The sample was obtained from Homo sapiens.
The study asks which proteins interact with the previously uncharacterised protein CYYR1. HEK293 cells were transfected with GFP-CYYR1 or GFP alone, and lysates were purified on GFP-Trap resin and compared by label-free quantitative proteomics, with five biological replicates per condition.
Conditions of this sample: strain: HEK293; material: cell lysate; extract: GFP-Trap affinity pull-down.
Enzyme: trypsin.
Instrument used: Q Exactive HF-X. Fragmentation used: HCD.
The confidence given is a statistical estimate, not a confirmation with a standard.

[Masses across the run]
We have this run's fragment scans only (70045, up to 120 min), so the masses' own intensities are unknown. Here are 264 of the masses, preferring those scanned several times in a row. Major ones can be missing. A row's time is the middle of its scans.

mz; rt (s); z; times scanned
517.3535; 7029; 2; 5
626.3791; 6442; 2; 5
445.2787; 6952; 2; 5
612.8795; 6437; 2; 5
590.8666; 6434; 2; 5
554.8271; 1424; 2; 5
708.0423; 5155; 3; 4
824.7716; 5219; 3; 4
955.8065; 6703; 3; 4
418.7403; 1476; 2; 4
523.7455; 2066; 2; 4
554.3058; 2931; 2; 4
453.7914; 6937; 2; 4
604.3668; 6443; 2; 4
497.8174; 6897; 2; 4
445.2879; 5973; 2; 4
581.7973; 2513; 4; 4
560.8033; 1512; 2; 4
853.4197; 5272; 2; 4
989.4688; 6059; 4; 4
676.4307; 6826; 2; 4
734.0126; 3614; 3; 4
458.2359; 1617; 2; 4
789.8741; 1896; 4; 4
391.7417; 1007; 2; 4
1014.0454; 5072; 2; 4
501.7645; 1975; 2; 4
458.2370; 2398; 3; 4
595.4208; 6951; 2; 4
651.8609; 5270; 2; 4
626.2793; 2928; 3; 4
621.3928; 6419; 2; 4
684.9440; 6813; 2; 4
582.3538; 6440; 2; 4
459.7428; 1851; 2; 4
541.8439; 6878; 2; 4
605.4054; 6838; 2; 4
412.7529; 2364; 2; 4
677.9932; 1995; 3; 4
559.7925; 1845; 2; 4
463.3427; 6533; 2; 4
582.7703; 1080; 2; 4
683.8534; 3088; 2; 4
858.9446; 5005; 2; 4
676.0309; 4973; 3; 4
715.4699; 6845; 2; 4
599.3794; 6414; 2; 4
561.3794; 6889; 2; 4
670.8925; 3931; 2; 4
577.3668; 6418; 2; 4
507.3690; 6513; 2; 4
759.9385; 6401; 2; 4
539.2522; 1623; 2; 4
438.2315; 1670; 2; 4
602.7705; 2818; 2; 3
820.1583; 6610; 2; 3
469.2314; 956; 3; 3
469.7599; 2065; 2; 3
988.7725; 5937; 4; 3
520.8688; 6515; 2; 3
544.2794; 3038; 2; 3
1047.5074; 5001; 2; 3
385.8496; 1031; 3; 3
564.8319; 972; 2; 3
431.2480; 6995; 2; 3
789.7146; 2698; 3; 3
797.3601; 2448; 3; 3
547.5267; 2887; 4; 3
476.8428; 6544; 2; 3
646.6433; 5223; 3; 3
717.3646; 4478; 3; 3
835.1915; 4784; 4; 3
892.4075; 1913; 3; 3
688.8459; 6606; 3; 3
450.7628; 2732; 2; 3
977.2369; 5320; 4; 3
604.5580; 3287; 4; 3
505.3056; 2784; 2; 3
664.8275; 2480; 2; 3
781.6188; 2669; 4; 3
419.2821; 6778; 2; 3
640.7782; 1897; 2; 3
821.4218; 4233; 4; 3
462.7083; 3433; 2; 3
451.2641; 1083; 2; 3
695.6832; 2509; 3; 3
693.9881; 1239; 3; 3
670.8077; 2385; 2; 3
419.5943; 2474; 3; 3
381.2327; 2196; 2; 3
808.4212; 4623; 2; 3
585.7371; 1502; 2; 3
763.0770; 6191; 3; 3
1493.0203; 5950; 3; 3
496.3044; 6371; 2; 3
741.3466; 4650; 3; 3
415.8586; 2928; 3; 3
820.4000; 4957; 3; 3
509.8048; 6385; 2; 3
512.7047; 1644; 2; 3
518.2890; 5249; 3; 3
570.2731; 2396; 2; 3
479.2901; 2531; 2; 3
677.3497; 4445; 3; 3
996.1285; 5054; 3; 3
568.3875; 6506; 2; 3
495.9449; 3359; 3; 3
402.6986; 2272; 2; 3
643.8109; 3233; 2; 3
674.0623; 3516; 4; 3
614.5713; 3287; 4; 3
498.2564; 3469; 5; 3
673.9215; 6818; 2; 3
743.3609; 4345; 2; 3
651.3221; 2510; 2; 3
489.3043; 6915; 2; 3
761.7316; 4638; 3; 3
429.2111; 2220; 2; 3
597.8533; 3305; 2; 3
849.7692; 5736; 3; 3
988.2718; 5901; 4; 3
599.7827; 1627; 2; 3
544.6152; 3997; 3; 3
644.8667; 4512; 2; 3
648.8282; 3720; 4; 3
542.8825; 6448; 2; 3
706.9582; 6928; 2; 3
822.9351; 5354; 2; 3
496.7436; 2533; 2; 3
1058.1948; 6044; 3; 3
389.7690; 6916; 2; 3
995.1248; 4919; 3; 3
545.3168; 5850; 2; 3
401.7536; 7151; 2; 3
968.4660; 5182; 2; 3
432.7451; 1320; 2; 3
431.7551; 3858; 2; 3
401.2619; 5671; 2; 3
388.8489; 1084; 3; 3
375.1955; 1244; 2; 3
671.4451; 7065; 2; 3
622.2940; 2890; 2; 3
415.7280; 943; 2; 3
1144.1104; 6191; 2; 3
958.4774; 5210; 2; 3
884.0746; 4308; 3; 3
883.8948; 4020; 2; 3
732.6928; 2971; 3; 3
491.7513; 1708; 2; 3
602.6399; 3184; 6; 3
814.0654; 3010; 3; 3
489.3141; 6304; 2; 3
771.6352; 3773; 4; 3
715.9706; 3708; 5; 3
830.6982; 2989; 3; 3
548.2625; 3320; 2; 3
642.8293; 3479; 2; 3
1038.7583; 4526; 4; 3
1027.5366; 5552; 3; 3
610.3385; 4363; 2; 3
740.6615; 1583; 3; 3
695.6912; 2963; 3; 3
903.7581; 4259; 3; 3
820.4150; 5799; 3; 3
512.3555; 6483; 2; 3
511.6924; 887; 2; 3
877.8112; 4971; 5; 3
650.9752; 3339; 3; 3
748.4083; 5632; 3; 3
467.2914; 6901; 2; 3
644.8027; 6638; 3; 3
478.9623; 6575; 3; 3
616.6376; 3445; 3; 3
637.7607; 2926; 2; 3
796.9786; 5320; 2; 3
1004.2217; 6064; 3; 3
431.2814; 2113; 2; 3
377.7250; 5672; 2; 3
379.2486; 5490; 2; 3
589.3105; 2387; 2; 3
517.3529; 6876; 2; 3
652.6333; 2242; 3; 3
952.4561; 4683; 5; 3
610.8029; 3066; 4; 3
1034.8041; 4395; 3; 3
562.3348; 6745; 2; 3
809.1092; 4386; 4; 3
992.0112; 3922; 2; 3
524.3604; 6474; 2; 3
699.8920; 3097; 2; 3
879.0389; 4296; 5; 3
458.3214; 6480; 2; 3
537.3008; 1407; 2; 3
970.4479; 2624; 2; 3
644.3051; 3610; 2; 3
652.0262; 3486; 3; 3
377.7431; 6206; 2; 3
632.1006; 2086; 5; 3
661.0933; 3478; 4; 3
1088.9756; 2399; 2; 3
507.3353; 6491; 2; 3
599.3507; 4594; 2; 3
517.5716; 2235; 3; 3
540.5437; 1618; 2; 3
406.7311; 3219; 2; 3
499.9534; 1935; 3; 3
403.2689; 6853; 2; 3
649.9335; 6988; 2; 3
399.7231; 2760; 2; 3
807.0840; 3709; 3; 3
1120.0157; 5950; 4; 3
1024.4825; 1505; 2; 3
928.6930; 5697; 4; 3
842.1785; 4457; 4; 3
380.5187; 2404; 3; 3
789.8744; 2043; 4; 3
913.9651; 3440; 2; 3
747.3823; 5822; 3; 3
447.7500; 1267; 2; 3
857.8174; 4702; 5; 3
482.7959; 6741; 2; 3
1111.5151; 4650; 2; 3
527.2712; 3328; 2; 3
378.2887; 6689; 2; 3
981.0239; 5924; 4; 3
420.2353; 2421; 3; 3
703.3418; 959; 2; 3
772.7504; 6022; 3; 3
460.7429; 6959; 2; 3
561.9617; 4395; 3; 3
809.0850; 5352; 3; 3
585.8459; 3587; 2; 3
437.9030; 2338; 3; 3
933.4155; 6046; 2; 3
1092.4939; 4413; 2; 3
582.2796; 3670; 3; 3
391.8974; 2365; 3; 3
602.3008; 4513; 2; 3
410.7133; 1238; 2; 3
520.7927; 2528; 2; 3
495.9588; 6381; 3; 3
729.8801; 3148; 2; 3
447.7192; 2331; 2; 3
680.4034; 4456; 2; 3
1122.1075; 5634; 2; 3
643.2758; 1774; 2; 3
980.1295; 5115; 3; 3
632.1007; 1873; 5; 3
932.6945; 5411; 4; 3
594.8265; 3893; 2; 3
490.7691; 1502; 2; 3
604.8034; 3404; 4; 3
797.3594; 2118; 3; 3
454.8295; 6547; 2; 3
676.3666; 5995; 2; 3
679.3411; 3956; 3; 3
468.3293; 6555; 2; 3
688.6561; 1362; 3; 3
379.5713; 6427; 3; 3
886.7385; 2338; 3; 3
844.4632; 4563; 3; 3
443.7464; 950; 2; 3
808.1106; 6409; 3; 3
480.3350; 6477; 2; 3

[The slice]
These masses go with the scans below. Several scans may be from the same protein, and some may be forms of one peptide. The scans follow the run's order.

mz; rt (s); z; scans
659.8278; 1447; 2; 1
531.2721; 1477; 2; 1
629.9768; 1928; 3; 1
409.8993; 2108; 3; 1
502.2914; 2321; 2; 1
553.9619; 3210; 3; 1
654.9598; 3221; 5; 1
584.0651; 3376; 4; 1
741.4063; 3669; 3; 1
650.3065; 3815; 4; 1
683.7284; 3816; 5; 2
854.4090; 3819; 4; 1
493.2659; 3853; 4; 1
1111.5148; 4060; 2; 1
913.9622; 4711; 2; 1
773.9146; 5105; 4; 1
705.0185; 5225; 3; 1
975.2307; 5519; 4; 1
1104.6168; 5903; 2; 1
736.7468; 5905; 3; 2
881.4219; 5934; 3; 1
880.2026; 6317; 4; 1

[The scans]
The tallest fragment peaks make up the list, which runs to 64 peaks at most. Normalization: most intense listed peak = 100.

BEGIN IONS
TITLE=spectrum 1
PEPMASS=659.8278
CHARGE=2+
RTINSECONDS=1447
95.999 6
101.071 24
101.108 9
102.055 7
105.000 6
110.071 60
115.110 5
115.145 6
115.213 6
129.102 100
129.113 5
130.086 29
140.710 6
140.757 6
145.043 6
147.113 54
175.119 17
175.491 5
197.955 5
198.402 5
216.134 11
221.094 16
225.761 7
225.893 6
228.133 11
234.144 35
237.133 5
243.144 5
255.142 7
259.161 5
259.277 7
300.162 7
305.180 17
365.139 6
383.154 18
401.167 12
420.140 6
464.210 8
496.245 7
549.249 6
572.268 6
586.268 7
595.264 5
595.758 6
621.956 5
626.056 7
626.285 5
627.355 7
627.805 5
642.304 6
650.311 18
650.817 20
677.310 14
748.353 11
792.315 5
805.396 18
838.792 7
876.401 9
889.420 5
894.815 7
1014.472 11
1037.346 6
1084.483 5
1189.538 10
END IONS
Likeliest peptide: [Gln->pyro-Glu]-QTSTLKQEDASK (0.99)
Protein: Putative RNA polymerase II subunit B1 CTD phosphatase RPAP2 (RPAP2, Q8IXW5)
Annotation: 101.07 imm. Q; 101.11 imm. K; 102.06 imm. E; 129.10 y(1)-H2O; 130.09 y(1)-NH3; 147.11 y(1); 216.13 y(2)-H2O; 234.14 y(2); 305.18 y(3); 383.15 b(4)-H2O; 401.17 b(4); 496.25 b(5)-H2O; 549.25 y(5); 650.82 p-H2O²⁺; 677.31 y(6); 805.40 y(7); 1014.47 b(9)

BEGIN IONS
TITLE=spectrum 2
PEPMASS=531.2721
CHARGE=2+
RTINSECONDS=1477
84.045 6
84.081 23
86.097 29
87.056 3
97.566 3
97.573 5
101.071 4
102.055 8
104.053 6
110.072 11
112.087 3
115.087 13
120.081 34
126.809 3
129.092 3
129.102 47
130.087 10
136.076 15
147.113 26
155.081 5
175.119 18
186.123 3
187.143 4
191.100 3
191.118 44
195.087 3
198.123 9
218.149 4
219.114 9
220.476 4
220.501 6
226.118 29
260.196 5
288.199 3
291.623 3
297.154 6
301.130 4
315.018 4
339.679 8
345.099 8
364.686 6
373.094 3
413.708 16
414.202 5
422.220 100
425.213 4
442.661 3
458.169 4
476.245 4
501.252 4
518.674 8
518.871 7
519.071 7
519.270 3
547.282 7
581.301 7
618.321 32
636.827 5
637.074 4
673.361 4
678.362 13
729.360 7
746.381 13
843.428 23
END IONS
Likeliest peptide: AFPQAANGSAK (0.99)
Protein: Acyl-protein thioesterase 2 (LYPLA2, O95372)
Annotation: 84.05 imm. Q-NH3; 84.08 imm. K-NH3; 87.06 imm. N; 101.07 imm. Q; 120.08 imm. F; 129.10 y(1)-H2O; 130.09 y(1)-NH3; 147.11 y(1); 191.12 a(2); 198.12 int(PQ-CO); 218.15 y(2); 219.11 b(2); 226.12 int(PQ); 297.15 int(PQA); 364.69 y(8)-H2O²⁺; 413.71 y(9)-NH3²⁺; 422.22 y(9)²⁺; 476.25 y(5); 547.28 y(6); 618.32 y(7); 729.36 y(8)-NH3; 746.38 y(8); 843.43 y(9)

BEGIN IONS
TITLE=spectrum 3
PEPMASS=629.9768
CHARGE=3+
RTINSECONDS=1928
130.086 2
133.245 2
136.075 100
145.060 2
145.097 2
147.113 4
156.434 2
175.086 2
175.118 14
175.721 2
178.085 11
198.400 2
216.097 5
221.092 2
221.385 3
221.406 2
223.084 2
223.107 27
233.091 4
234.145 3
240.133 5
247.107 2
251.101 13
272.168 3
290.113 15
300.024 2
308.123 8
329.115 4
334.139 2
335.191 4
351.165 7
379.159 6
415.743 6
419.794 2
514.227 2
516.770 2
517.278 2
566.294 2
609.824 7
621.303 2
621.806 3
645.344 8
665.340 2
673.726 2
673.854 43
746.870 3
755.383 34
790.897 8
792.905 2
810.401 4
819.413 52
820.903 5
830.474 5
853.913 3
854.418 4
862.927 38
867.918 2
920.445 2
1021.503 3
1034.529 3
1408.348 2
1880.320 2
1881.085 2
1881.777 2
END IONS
Likeliest peptide: YSGAYGASVSDEELKRR (0.99)
Protein: MICOS complex subunit MIC19 (CHCHD3, Q9NX63)
Annotation: 136.08 imm. Y; 145.06 int(SG); 175.12 y(1); 216.10 int(SGA); 221.09 int(YG); 223.11 a(2); 233.09 b(2)-H2O; 251.10 b(2); 290.11 b(3)-H2O; 308.12 b(3); 351.17 a(4); 379.16 b(4); 415.74 y(6)²⁺; 516.77 y(8)²⁺; 609.82 y(10)²⁺; 645.34 y(11)²⁺; 665.34 y(12)-NH3²⁺; 673.85 y(12)²⁺; 746.87 y(13)-NH3²⁺; 755.38 y(13)²⁺; 790.90 y(14)²⁺; 810.40 y(15)-H2O²⁺; 819.41 y(15)²⁺; 830.47 y(6); 853.91 y(16)-H2O²⁺; 854.42 y(16)-NH3²⁺; 862.93 y(16)²⁺

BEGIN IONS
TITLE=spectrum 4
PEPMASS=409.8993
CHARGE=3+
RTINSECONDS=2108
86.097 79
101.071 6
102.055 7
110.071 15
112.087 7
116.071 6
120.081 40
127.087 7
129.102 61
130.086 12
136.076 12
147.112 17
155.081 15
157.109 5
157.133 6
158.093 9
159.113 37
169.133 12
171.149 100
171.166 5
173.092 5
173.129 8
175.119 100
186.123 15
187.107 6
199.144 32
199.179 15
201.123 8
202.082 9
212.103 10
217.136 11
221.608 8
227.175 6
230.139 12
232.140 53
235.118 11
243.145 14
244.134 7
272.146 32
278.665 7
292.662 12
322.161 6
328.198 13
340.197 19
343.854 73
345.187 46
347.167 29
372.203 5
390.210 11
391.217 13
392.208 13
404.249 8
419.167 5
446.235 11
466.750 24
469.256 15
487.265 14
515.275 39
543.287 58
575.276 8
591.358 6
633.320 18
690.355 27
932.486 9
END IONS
Likeliest peptide: VVPGGKFPVDGR (0.99)
Protein: Copper-transporting ATPase 1 (ATP7A, Q04656)
Annotation: 112.09 imm. R-NH3; 120.08 imm. F; 127.09 int(PG-CO); 155.08 int(PG); 157.11 y(1)-H2O; 158.09 y(1)-NH3; 171.15 a(2); 175.12 y(1); 186.12 int(GK); 199.14 b(2); 212.10 int(PGG); 232.14 y(2); 243.15 int(GGK); 272.15 y(5)²⁺; 340.20 int(PGGK); 343.85 y(10)³⁺; 347.17 y(3); 390.21 int(GGKF); 446.24 y(4); 466.75 y(9)²⁺; 487.27 int(PGGKF); 515.28 y(10)²⁺; 543.29 y(5); 690.36 y(6); 932.49 y(9)

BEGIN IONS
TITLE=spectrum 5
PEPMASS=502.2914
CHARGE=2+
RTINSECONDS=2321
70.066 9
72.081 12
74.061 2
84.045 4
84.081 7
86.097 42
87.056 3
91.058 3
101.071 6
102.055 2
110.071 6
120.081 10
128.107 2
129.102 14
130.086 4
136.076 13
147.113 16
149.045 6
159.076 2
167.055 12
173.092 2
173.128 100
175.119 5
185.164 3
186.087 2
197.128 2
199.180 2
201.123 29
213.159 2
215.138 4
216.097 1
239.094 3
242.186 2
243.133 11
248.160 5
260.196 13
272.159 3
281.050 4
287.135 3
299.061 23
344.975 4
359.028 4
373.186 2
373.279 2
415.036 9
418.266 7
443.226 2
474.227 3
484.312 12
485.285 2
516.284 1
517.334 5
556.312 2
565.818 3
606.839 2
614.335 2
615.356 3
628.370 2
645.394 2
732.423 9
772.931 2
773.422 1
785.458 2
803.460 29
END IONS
Likeliest peptide: SIASQVGITK (0.99)
Protein: Copper-transporting ATPase 1 (ATP7A, Q04656)
Annotation: 72.08 imm. V; 74.06 imm. T; 84.05 imm. Q-NH3; 84.08 imm. K-NH3; 86.10 imm. L/I; 101.07 imm. Q; 129.10 y(1)-H2O; 130.09 y(1)-NH3; 147.11 y(1); 159.08 int(AS); 173.13 a(2); 197.13 int(IT-H2O); 201.12 b(2); 215.14 int(IT); 216.10 int(SQ); 248.16 y(2); 272.16 b(3); 287.14 int(ASQ); 418.27 y(4); 517.33 y(5); 628.37 y(6)-NH3; 645.39 y(6); 732.42 y(7); 785.46 y(8)-H2O; 803.46 y(8)

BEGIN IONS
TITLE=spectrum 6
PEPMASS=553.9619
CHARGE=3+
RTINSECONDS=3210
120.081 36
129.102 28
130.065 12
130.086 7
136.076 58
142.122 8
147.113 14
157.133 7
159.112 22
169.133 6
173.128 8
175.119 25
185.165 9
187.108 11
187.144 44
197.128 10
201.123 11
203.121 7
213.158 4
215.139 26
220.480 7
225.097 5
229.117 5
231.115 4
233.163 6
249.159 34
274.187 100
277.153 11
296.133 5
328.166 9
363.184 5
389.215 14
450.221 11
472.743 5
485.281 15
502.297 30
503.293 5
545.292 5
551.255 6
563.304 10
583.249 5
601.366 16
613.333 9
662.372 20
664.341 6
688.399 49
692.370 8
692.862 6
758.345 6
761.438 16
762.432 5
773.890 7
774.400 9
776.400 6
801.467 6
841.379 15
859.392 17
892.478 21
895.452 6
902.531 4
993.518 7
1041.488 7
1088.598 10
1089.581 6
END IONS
Likeliest peptide: LYASHGETISVLDVR (0.99)
Protein: WD repeat-containing protein 53 (WDR53, Q7Z5U6)
Annotation: 136.08 imm. Y; 159.11 int(SV-CO); 173.13 int(IS-CO); 175.12 y(1); 185.17 int(VL-CO); 187.11 int(SV); 201.12 int(IS); 213.16 int(VL); 225.10 int(SH); 229.12 int(LD); 249.16 a(2); 274.19 y(2); 277.15 b(2); 296.13 int(ASH); 389.22 y(3); 502.30 y(4); 601.37 y(5); 613.33 y(11)²⁺; 688.40 y(6); 692.37 y(13)²⁺; 758.35 b(7); 773.89 y(14)²⁺; 841.38 b(8)-H2O; 859.39 b(8); 902.53 y(8); 1041.49 b(10)-H2O; 1088.60 y(10)
Probable second peptide in the scan: LTMVVLSSEK/2 at m/z 553.81, with 147.11 y(1); 215.14 b(2); 363.18 y(3); 450.22 y(4); 563.30 y(5); 662.37 y(6); 761.44 y(7); 892.48 y(8)

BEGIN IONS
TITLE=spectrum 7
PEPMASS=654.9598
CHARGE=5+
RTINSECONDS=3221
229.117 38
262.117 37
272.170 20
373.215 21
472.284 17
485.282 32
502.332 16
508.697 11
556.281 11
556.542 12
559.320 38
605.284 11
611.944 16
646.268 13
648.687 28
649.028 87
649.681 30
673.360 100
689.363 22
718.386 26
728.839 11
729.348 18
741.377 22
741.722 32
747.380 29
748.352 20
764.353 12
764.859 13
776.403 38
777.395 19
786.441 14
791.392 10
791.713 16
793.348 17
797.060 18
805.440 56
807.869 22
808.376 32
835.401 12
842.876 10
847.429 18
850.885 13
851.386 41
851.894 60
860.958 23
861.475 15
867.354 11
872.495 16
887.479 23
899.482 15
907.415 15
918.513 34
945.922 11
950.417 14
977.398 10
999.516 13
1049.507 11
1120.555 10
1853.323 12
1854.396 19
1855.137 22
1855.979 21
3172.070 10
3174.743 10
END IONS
Likeliest peptide: KDPLTNKAPEKPLHEVPSGNSLLSSETILR (0.60) or something else (0.40)
Protein: SH3 domain-containing kinase-binding protein 1 (SH3KBP1, Q96B97), if the peptide is right
Annotation: 502.33 y(4); 718.39 b(20)³⁺; 747.38 b(21)³⁺; 805.44 y(7); 899.48 b(16)²⁺; 918.51 y(8); 1120.56 b(21)²⁺

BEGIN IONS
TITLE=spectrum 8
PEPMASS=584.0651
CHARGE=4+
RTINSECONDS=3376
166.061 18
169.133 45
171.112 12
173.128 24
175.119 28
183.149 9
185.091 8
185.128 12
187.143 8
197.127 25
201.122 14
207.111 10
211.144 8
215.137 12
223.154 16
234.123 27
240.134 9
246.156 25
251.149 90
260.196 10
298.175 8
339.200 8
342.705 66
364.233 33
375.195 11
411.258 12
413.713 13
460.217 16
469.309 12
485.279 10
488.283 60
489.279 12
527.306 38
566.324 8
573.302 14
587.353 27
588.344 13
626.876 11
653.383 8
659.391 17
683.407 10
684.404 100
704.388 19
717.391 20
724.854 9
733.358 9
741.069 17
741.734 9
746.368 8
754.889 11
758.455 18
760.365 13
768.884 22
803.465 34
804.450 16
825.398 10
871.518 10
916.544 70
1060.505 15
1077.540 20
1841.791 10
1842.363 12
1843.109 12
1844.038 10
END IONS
Likeliest peptide: QALHSGQNQLKEMAIPVLEAR (0.90)
Protein: Delta-1-pyrroline-5-carboxylate synthase (ALDH18A1, P54886)
Annotation: 175.12 y(1); 246.16 y(2); 342.71 y(6)²⁺; 375.20 y(3); 488.28 y(4); 587.35 y(5); 684.40 y(6); 724.85 b(13)-NH3²⁺; 733.36 b(13)²⁺; 760.37 b(14)-NH3²⁺; 768.88 b(14)²⁺; 1077.54 b(10)
Probable second peptide in the scan: SPILVATAVAAR/2 at m/z 584.86, with 185.09 b(2); 298.18 b(3); 411.26 b(4); 588.34 y(6); 758.46 y(8)

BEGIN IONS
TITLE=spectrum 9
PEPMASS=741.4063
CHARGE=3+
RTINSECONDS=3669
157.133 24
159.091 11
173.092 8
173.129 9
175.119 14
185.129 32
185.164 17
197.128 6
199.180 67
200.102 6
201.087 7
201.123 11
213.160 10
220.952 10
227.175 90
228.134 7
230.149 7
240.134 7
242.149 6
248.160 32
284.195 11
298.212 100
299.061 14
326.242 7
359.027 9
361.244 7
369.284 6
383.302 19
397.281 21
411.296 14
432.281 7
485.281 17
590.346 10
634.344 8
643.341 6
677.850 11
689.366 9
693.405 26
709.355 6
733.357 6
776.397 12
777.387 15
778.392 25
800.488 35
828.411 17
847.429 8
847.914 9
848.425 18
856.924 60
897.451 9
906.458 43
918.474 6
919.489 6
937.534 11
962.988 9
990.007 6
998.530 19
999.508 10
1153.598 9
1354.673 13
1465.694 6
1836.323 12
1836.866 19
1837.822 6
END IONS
Likeliest peptide: ILAIVGTAESNSEHPLGTAITK (0.99)
Protein: Copper-transporting ATPase 1 (ATP7A, Q04656)
Annotation: 157.13 int(LA-CO); 173.09 int(TA); 185.13 int(LA); 185.16 int(IV-CO); 199.18 a(2); 201.09 int(AE); 213.16 int(IV); 227.18 b(2); 230.15 y(2)-H2O; 248.16 y(2); 284.20 int(AIV); 298.21 b(3); 361.24 y(3); 383.30 a(4); 397.28 int(LAIV); 411.30 b(4); 432.28 y(4); 590.35 y(6); 677.85 y(13)²⁺; 733.36 y(14)-H2O²⁺; 800.49 y(8); 828.41 y(16)²⁺; 847.91 y(17)-H2O²⁺; 856.92 y(17)²⁺; 897.45 y(18)-H2O²⁺; 906.46 y(18)²⁺; 937.53 y(9); 962.99 y(19)²⁺; 990.01 y(20)-NH3²⁺; 998.53 y(20)²⁺

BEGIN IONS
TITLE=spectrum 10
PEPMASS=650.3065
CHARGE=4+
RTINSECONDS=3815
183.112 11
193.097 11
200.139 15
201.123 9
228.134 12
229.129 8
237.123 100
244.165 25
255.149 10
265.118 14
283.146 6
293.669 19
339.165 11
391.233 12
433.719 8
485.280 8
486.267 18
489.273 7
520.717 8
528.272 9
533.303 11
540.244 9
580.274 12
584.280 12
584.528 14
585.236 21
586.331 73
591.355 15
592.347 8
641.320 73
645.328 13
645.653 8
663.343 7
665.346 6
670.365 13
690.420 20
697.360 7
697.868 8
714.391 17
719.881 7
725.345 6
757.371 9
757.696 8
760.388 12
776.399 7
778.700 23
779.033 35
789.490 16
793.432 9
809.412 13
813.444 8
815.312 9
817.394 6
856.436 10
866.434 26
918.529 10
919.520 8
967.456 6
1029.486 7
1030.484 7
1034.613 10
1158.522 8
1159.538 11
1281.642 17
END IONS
Likeliest peptide: TYPGVM[Oxidation]HSSCPQEMAAVKEFLEK (0.55) or something else (0.45)
Protein: Acyl-protein thioesterase 2 (LYPLA2, O95372), if the peptide is right
Annotation: 237.12 a(2); 265.12 b(2); 665.35 y(5); 760.39 y(13)²⁺; 778.70 y(21)³⁺; 779.03 y(21)³⁺ 13C; 793.43 y(6); 967.46 y(17)²⁺; 1158.52 y(21)-H2O²⁺
Probable second peptide in the scan: ERVTPPEGYEVVTVFPK/3 at m/z 649.68, with 244.17 y(2); 391.23 y(3); 486.27 b(4); 809.41 b(7); 866.43 b(8); 918.53 y(8); 1029.49 b(9)

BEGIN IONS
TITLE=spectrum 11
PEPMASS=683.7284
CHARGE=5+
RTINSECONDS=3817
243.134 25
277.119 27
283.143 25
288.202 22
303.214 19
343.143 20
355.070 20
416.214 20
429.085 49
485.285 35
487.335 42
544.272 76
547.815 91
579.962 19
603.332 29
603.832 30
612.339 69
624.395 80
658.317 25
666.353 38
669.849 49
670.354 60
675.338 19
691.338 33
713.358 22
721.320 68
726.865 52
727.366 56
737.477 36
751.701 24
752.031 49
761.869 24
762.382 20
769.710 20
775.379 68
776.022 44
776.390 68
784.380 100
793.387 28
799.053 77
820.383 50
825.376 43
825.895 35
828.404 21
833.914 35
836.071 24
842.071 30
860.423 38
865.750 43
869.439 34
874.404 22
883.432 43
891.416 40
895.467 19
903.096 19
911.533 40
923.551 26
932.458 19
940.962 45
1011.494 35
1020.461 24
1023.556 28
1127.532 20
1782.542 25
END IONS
Likeliest peptide: VTSQQFEAEAADEKDVVDNDEGNWLHAIKR (0.99)
Protein: Tetratricopeptide repeat protein 33 (TTC33, Q6PID6)
Annotation: 277.12 int(FE); 303.21 y(2); 416.21 b(4); 487.34 y(4); 544.27 b(5); 547.82 y(9)²⁺; 603.33 y(10)-H2O²⁺; 603.83 y(10)-H2O²⁺ 13C; 612.34 y(10)²⁺; 624.40 y(5); 669.85 y(11)²⁺; 670.35 y(11)²⁺ 13C; 691.34 b(6); 713.36 y(18)³⁺; 726.87 y(12)²⁺; 727.37 y(12)²⁺ 13C; 737.48 y(6); 751.70 y(19)³⁺; 752.03 y(19)³⁺ 13C; 775.38 y(20)³⁺; 784.38 y(13)²⁺; 799.05 y(21)³⁺; 820.38 b(7); 825.38 b(15)²⁺; 833.91 y(14)²⁺; 842.07 y(22)³⁺; 865.75 y(23)³⁺; 874.40 b(8)-NH3; 891.42 b(8); 923.55 y(7); 932.46 y(16)-NH3²⁺; 940.96 y(16)²⁺; 1020.46 b(9)

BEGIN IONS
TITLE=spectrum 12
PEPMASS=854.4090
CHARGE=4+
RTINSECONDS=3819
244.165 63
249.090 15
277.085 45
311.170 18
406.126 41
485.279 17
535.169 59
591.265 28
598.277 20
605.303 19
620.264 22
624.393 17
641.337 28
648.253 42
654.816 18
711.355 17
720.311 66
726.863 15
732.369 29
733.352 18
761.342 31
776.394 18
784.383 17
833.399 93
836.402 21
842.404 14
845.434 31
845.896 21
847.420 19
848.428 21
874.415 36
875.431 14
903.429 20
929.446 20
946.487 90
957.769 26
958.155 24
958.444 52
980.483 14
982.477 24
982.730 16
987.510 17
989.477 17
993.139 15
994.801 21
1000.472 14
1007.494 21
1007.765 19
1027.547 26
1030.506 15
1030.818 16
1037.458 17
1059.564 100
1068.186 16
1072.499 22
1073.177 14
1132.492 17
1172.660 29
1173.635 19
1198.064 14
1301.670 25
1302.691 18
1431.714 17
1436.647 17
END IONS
The same neutral mass as scan 11, at another charge and at about the same time. The peaks in common include scan 11's y(5), y(12)²⁺ and y(13)²⁺.
Likeliest peptide: VTSQQFEAEAADEKDVVDNDEGNWLHAIKR (0.60) or something else (0.40)
Protein: Tetratricopeptide repeat protein 33 (TTC33, Q6PID6), if the peptide is right
Annotation: 624.39 y(5); 726.86 y(12)²⁺; 784.38 y(13)²⁺; 1000.47 y(26)³⁺; 1198.06 y(21)²⁺

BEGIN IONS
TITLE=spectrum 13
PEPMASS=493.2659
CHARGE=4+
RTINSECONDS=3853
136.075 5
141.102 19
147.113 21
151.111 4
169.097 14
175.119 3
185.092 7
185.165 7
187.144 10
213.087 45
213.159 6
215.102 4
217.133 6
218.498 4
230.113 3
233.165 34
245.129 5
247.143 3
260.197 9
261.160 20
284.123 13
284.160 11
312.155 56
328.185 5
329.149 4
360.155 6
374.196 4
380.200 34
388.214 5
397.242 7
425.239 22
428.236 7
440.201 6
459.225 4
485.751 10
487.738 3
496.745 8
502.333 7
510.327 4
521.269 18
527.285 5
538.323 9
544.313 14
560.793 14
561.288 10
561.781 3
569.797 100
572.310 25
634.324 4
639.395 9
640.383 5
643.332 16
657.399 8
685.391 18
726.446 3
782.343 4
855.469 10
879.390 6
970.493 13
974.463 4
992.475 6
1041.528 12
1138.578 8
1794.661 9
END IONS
Likeliest peptide: LFPDVLFPADSEHNKLK (0.99)
Protein: Mitogen-activated protein kinase 8 (MAPK8, P45983)
Annotation: 141.10 int(PA-CO); 147.11 y(1); 169.10 int(PA); 185.09 int(PD-CO); 185.17 int(VL-CO); 213.09 int(PD); 213.16 int(VL); 215.10 int(DV); 217.13 int(FP-CO); 233.17 a(2); 245.13 int(FP); 260.20 y(2); 261.16 b(2); 284.12 int(PAD); 312.16 int(PDV); 328.19 int(DVL); 360.16 int(FPD); 380.20 y(10)³⁺; 425.24 int(PDVL); 428.24 y(7)²⁺; 459.23 int(FPDV); 485.75 y(8)²⁺; 502.33 y(4); 521.27 y(9)²⁺; 544.31 a(5); 560.79 y(10)-H2O²⁺; 561.29 y(10)-NH3²⁺; 569.80 y(10)²⁺; 572.31 b(5); 634.32 y(11)-H2O²⁺; 639.40 y(5); 643.33 y(11)²⁺; 657.40 a(6); 685.39 b(6); 855.47 y(7); 970.49 y(8); 1041.53 y(9); 1138.58 y(10)

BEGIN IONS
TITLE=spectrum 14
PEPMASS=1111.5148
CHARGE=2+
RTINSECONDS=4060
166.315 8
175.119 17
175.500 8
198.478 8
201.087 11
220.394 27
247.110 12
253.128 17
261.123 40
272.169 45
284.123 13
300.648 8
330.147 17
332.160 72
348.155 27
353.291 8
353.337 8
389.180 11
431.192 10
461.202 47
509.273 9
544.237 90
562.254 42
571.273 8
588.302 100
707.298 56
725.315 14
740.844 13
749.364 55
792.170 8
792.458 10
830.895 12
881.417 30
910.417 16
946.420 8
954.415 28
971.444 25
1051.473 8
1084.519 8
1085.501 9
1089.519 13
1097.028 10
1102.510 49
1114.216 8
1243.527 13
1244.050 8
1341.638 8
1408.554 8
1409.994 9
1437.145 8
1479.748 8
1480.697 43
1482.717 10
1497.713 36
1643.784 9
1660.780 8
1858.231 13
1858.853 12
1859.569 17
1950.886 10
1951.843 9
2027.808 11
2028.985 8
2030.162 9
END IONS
Likeliest peptide: [Acetyl]-AFAETYPAASSLPNGDCGRPR (0.99)
Protein: Adenylosuccinate synthetase isozyme 2 (ADSS2, P30520)
Annotation: 175.12 y(1); 201.09 int(AE); 261.12 b(2); 272.17 y(2); 330.15 int(FAE-H2O); 332.16 b(3); 348.16 int(FAE); 461.20 b(4); 544.24 b(5)-H2O; 562.25 b(5); 571.27 y(5)-NH3; 588.30 y(5); 707.30 b(6)-H2O; 725.32 b(6); 740.84 y(15)-NH3²⁺; 749.36 y(15)²⁺; 830.90 y(16)²⁺; 881.42 y(17)²⁺; 946.42 b(9)-H2O; 954.42 y(9)-NH3; 971.44 y(9); 1051.47 b(10); 1084.52 y(10); 1102.51 p-H2O²⁺; 1480.70 y(15)-NH3; 1497.71 y(15); 1660.78 y(16)

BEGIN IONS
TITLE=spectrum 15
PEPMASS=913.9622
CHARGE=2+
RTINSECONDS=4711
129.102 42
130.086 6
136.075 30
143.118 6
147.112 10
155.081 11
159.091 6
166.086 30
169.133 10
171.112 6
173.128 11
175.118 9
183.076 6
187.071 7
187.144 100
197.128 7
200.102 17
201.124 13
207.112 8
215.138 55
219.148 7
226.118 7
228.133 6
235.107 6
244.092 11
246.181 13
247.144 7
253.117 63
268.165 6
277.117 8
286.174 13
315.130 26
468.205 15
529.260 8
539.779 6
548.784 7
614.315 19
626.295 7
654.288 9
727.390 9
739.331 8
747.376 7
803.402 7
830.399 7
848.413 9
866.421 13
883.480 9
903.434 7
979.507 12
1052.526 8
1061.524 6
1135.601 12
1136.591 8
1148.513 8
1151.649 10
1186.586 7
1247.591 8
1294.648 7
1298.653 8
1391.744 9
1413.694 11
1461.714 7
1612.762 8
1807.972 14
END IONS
Likeliest peptide: LTLGNEFSVNNGYSRR (0.60) or something else (0.40)
Protein: Exophilin-5 (EXPH5, Q8NEV8), if the peptide is right
Annotation: 136.08 imm. Y; 175.12 y(1); 187.14 a(2); 197.13 b(2)-H2O; 215.14 b(2); 848.41 y(7)-H2O; 866.42 y(7); 1052.53 y(9)

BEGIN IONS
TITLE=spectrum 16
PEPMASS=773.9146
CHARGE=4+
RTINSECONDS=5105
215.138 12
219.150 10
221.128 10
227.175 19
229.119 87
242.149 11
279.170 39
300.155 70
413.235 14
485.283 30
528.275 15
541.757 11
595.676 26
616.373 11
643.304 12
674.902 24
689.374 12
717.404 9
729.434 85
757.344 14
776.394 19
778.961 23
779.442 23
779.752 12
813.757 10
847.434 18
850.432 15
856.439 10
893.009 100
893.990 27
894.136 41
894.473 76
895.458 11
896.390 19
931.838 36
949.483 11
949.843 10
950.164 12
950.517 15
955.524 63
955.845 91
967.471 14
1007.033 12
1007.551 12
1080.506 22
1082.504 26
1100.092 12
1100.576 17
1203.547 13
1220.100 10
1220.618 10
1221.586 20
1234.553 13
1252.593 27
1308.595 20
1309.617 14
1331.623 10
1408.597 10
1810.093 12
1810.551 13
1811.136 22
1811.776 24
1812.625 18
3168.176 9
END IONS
Likeliest peptide: DLAILQCHGELDPMVPVRFGALTAEKLR (0.90)
Protein: Acyl-protein thioesterase 2 (LYPLA2, O95372)
Annotation: 215.14 int(LT); 227.18 int(IL); 229.12 b(2); 242.15 int(LQ); 300.16 b(3); 413.24 b(4); 595.68 y(16)³⁺; 616.37 y(5); 729.43 y(13)²⁺; 778.96 y(14)²⁺; 813.76 y(22)³⁺; 856.44 y(23)³⁺; 893.01 y(16)²⁺; 894.14 y(24)³⁺; 894.47 y(24)³⁺ 13C; 931.84 y(25)³⁺; 950.52 y(17)²⁺; 955.52 y(26)³⁺; 1080.51 b(10); 1100.09 y(20)²⁺; 1308.60 b(12)
Probable second peptide in the scan: ALSQQDGGPLDSTFI/2 at m/z 774.88, with 279.17 y(2); 528.28 b(5); 643.30 b(6); 757.34 b(8); 1082.50 b(11)

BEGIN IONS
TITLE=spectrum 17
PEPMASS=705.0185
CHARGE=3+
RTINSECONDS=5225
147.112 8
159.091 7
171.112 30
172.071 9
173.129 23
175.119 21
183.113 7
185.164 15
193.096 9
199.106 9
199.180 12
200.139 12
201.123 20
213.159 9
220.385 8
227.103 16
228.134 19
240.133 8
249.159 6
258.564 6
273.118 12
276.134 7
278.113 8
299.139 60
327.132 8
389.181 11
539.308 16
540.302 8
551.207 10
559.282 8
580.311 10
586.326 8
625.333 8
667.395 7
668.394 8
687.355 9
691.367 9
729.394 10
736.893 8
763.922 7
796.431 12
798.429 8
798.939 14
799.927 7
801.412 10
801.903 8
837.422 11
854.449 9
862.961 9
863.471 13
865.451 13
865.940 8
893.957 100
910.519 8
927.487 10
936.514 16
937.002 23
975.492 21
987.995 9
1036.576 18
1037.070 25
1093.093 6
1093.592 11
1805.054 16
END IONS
Likeliest peptide: YYGGAEVVDEIELLCQRR (0.90)
Protein: Serine hydroxymethyltransferase, mitochondrial (SHMT2, P34897)
Annotation: 175.12 y(1); 278.11 int(YGG); 299.14 a(2); 327.13 b(2); 580.31 y(9)²⁺; 687.36 y(11)²⁺; 736.89 y(12)²⁺; 801.41 y(13)²⁺; 865.45 y(15)²⁺; 893.96 y(16)²⁺; 975.49 y(17)²⁺

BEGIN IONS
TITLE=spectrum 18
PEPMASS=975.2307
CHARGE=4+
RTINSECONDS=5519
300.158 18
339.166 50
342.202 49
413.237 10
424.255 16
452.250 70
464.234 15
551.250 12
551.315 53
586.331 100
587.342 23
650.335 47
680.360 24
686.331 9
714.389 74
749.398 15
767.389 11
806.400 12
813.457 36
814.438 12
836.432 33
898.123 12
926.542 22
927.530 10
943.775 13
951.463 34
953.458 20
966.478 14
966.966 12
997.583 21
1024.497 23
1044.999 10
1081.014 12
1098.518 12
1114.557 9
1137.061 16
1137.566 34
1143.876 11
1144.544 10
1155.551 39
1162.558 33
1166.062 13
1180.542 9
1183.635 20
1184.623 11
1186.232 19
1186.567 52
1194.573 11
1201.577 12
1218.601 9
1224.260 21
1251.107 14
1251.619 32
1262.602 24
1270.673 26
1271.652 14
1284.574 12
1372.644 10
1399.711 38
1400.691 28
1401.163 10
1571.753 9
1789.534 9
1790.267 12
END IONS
Likeliest peptide: IDLAGSSLSGILDKDLSDRSNDIDLEGFDSVVSSTEK (0.90)
Protein: SH3 domain-containing kinase-binding protein 1 (SH3KBP1, Q96B97)
Annotation: 342.20 b(3); 413.24 b(4); 452.25 b(5)-H2O; 464.23 y(4); 650.34 y(6); 749.40 y(7); 836.43 y(8); 951.46 y(9); 1098.52 y(10); 1114.56 y(31)³⁺; 1137.06 b(22)²⁺; 1137.57 b(22)²⁺ 13C; 1155.55 y(11); 1162.56 y(33)³⁺; 1184.62 b(23)-H2O²⁺; 1186.23 y(34)³⁺; 1186.57 y(34)³⁺ 13C; 1251.11 b(24)²⁺; 1251.62 b(24)²⁺ 13C; 1284.57 y(12); 1400.69 b(27)²⁺

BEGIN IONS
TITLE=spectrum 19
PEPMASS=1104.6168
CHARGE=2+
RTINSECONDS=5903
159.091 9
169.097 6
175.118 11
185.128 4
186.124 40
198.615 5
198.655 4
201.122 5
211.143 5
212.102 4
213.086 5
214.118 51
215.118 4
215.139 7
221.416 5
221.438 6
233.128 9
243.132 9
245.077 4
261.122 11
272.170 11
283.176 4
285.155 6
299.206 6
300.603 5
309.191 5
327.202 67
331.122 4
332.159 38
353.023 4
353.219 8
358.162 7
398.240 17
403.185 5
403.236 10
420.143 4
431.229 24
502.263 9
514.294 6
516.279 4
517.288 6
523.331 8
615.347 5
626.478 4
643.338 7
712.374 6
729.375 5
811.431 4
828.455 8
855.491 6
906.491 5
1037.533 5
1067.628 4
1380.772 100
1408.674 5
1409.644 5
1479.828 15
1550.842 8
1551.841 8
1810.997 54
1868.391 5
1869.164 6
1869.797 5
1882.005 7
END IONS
Likeliest peptide: NVLAPYAVPSELVLVEEIPR (0.99)
Protein: Malonate--CoA ligase ACSF3, mitochondrial (ACSF3, Q4G176)
Annotation: 169.10 int(AP); 175.12 y(1); 185.13 int(LA); 186.12 a(2); 211.14 int(IP); 214.12 b(2); 215.14 int(EL-CO); 233.13 int(PY-CO); 243.13 int(EL); 261.12 int(PY); 272.17 y(2); 299.21 a(3); 309.19 b(3)-H2O; 327.20 b(3); 332.16 int(APY); 358.16 int(VEE); 398.24 b(4); 431.23 int(PYAV); 514.29 y(4); 643.34 y(5); 712.37 b(7)-NH3; 811.43 b(8)-NH3; 828.46 b(8); 855.49 y(7); 1067.63 y(9); 1380.77 y(12); 1479.83 y(13); 1811.00 y(16); 1882.01 y(17)

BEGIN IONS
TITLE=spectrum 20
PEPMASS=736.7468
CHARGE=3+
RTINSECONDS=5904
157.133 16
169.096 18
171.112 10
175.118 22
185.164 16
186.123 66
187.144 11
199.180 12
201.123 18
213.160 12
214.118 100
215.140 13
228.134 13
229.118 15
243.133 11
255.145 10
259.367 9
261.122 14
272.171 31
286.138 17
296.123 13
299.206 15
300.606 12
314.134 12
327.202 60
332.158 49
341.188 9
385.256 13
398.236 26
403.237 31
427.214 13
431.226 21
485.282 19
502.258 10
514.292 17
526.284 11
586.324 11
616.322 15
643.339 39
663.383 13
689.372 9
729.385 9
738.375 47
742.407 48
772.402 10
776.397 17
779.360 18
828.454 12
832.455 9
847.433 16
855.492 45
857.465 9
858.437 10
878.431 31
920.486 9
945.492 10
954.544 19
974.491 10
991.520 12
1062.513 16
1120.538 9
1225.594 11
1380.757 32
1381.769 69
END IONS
The same neutral mass as scan 19, at another charge and at about the same time. The peaks in common include scan 19's b(4), b(8), y(1), y(2), y(4), y(5), y(7) and y(12).
Likeliest peptide: NVLAPYAVPSELVLVEEIPR (0.99)
Protein: Malonate--CoA ligase ACSF3, mitochondrial (ACSF3, Q4G176)
Annotation: 169.10 int(AP); 171.11 int(AV); 175.12 y(1); 185.16 int(VL-CO); 186.12 a(2); 201.12 int(VE-CO); 213.16 int(VL); 214.12 b(2); 215.14 int(EL-CO); 229.12 int(VE); 243.13 int(EL); 255.15 y(2)-NH3; 261.12 int(PY); 272.17 y(2); 296.12 int(PSE-H2O); 299.21 a(3); 314.13 int(PSE); 327.20 b(3); 332.16 int(APY); 385.26 y(3); 398.24 b(4); 427.21 int(PSEL); 431.23 int(PYAV); 514.29 y(4); 526.28 int(PSELV); 643.34 y(5); 729.39 b(7); 742.41 y(6); 828.45 b(8); 855.49 y(7); 857.47 y(15)²⁺; 954.54 y(8); 1380.76 y(12)

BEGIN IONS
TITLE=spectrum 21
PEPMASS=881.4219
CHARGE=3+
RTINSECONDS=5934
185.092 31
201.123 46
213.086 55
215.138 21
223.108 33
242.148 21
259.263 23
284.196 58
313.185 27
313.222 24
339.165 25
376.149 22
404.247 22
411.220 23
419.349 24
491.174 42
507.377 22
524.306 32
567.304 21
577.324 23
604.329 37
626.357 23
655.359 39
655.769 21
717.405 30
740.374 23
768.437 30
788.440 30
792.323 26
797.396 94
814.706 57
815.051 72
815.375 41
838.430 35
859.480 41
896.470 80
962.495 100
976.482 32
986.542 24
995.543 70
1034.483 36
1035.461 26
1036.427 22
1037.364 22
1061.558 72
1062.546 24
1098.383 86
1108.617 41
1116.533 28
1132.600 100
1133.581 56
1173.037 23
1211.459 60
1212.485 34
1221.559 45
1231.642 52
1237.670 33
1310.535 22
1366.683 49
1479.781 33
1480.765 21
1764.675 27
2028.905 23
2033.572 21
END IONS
Likeliest peptide: SIPDYDFESDEIVAVCAAIAEKEK (0.99)
Protein: Tetratricopeptide repeat protein 33 (TTC33, Q6PID6)
Annotation: 201.12 b(2); 376.15 int(PDY); 404.25 y(3); 491.17 int(PDYD); 604.33 y(5); 717.41 y(6); 788.44 y(7); 814.71 y(22)³⁺; 838.43 y(16)²⁺; 859.48 y(8); 962.50 y(9); 976.48 y(18)²⁺; 1036.43 b(9)-H2O; 1061.56 y(10); 1132.60 y(11); 1173.04 y(21)²⁺; 1221.56 y(22)²⁺; 1231.64 y(12)
Probable second peptide in the scan: VAIIEELVVGYETSLK/2 at m/z 882.00, with 284.20 b(3); 655.36 b(6); 740.37 y(6); 797.40 y(7); 896.47 y(8); 1108.62 y(10); 1479.78 y(13)

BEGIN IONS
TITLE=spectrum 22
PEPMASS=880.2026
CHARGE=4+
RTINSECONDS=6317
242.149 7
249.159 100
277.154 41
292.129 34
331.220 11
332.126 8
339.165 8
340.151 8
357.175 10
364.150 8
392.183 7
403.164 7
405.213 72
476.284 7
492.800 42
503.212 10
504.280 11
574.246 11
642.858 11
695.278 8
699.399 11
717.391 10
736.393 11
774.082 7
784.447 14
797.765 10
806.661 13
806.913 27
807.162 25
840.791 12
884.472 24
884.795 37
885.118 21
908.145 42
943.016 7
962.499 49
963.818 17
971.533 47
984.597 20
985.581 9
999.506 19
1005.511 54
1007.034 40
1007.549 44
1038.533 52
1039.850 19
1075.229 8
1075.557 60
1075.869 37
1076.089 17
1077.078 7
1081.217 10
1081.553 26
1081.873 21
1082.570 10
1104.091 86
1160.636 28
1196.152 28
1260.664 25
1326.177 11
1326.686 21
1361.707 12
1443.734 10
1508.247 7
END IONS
Likeliest peptide: LYQVEYAMEAIGHAGTCLGILANDGVLLAAERR (0.99)
Protein: Proteasome subunit alpha type-4 (PSMA4, P25789)
Annotation: 242.15 int(AIG); 249.16 a(2); 277.15 b(2); 292.13 int(YQ); 331.22 y(2); 332.13 int(AME); 339.17 int(QVE-H2O); 357.18 int(QVE); 364.15 int(EYA); 392.18 int(VEY); 403.16 int(AMEA); 405.21 b(3); 476.28 a(4); 492.80 y(9)²⁺; 504.28 b(4); 642.86 y(12)²⁺; 699.40 y(13)²⁺; 717.39 y(21)³⁺; 736.39 y(22)³⁺; 774.08 y(23)³⁺; 784.45 y(15)²⁺; 797.77 y(24)³⁺; 840.79 y(25)³⁺; 884.47 y(26)³⁺; 908.15 y(27)³⁺; 943.02 y(18)²⁺; 962.50 y(28)³⁺; 971.53 y(19)²⁺; 984.60 y(9); 1005.51 y(29)³⁺; 1007.03 y(20)²⁺; 1038.53 y(30)³⁺; 1081.22 y(31)³⁺; 1081.55 y(31)³⁺ 13C; 1104.09 y(22)²⁺; 1160.64 y(23)²⁺; 1196.15 y(24)²⁺; 1260.66 y(25)²⁺; 1326.18 y(26)²⁺; 1326.69 y(26)²⁺ 13C; 1361.71 y(27)²⁺

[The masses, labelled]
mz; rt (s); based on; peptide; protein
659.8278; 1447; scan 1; [Gln->pyro-Glu]-QTSTLKQEDASK; RPAP2
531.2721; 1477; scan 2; AFPQAANGSAK; LYPLA2
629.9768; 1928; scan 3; YSGAYGASVSDEELKRR; CHCHD3
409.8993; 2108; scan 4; VVPGGKFPVDGR; ATP7A
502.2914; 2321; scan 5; SIASQVGITK; ATP7A
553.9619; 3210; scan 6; LYASHGETISVLDVR; WDR53
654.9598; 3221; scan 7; KDPLTNKAPEKPLHEVPSGNSLLSSETILR (uncertain); SH3KBP1, if the peptide is right
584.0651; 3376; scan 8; QALHSGQNQLKEMAIPVLEAR; ALDH18A1
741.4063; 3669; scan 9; ILAIVGTAESNSEHPLGTAITK; ATP7A
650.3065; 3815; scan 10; TYPGVM[Oxidation]HSSCPQEMAAVKEFLEK (uncertain); LYPLA2, if the peptide is right
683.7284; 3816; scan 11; VTSQQFEAEAADEKDVVDNDEGNWLHAIKR; TTC33
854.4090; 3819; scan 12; VTSQQFEAEAADEKDVVDNDEGNWLHAIKR (uncertain); TTC33, if the peptide is right
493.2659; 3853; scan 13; LFPDVLFPADSEHNKLK; MAPK8
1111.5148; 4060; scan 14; [Acetyl]-AFAETYPAASSLPNGDCGRPR; ADSS2
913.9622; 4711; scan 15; LTLGNEFSVNNGYSRR (uncertain); EXPH5, if the peptide is right
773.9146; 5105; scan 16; DLAILQCHGELDPMVPVRFGALTAEKLR; LYPLA2
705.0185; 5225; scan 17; YYGGAEVVDEIELLCQRR; SHMT2
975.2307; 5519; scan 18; IDLAGSSLSGILDKDLSDRSNDIDLEGFDSVVSSTEK; SH3KBP1
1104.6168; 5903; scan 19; NVLAPYAVPSELVLVEEIPR; ACSF3
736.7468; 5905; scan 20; NVLAPYAVPSELVLVEEIPR; ACSF3
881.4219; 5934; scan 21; SIPDYDFESDEIVAVCAAIAEKEK; TTC33
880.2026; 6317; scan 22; LYQVEYAMEAIGHAGTCLGILANDGVLLAAERR; PSMA4

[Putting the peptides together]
- Scans 2 and 16: 2 peptides of Acyl-protein thioesterase 2 (LYPLA2, O95372). These scans cover residues 154-192 of its 231 residues. Scan 10 may belong here too.
- Scans 4, 5 and 9: 3 peptides of Copper-transporting ATPase 1 (ATP7A, Q04656). These scans cover residues 850-861, 1073-1094 and 1263-1272 of its 1500 residues.
- Scans 11 and 21: 2 peptides of Tetratricopeptide repeat protein 33 (TTC33, Q6PID6). These scans cover residues 17-46 and 200-223 of its 262 residues. Scan 12 may belong here too.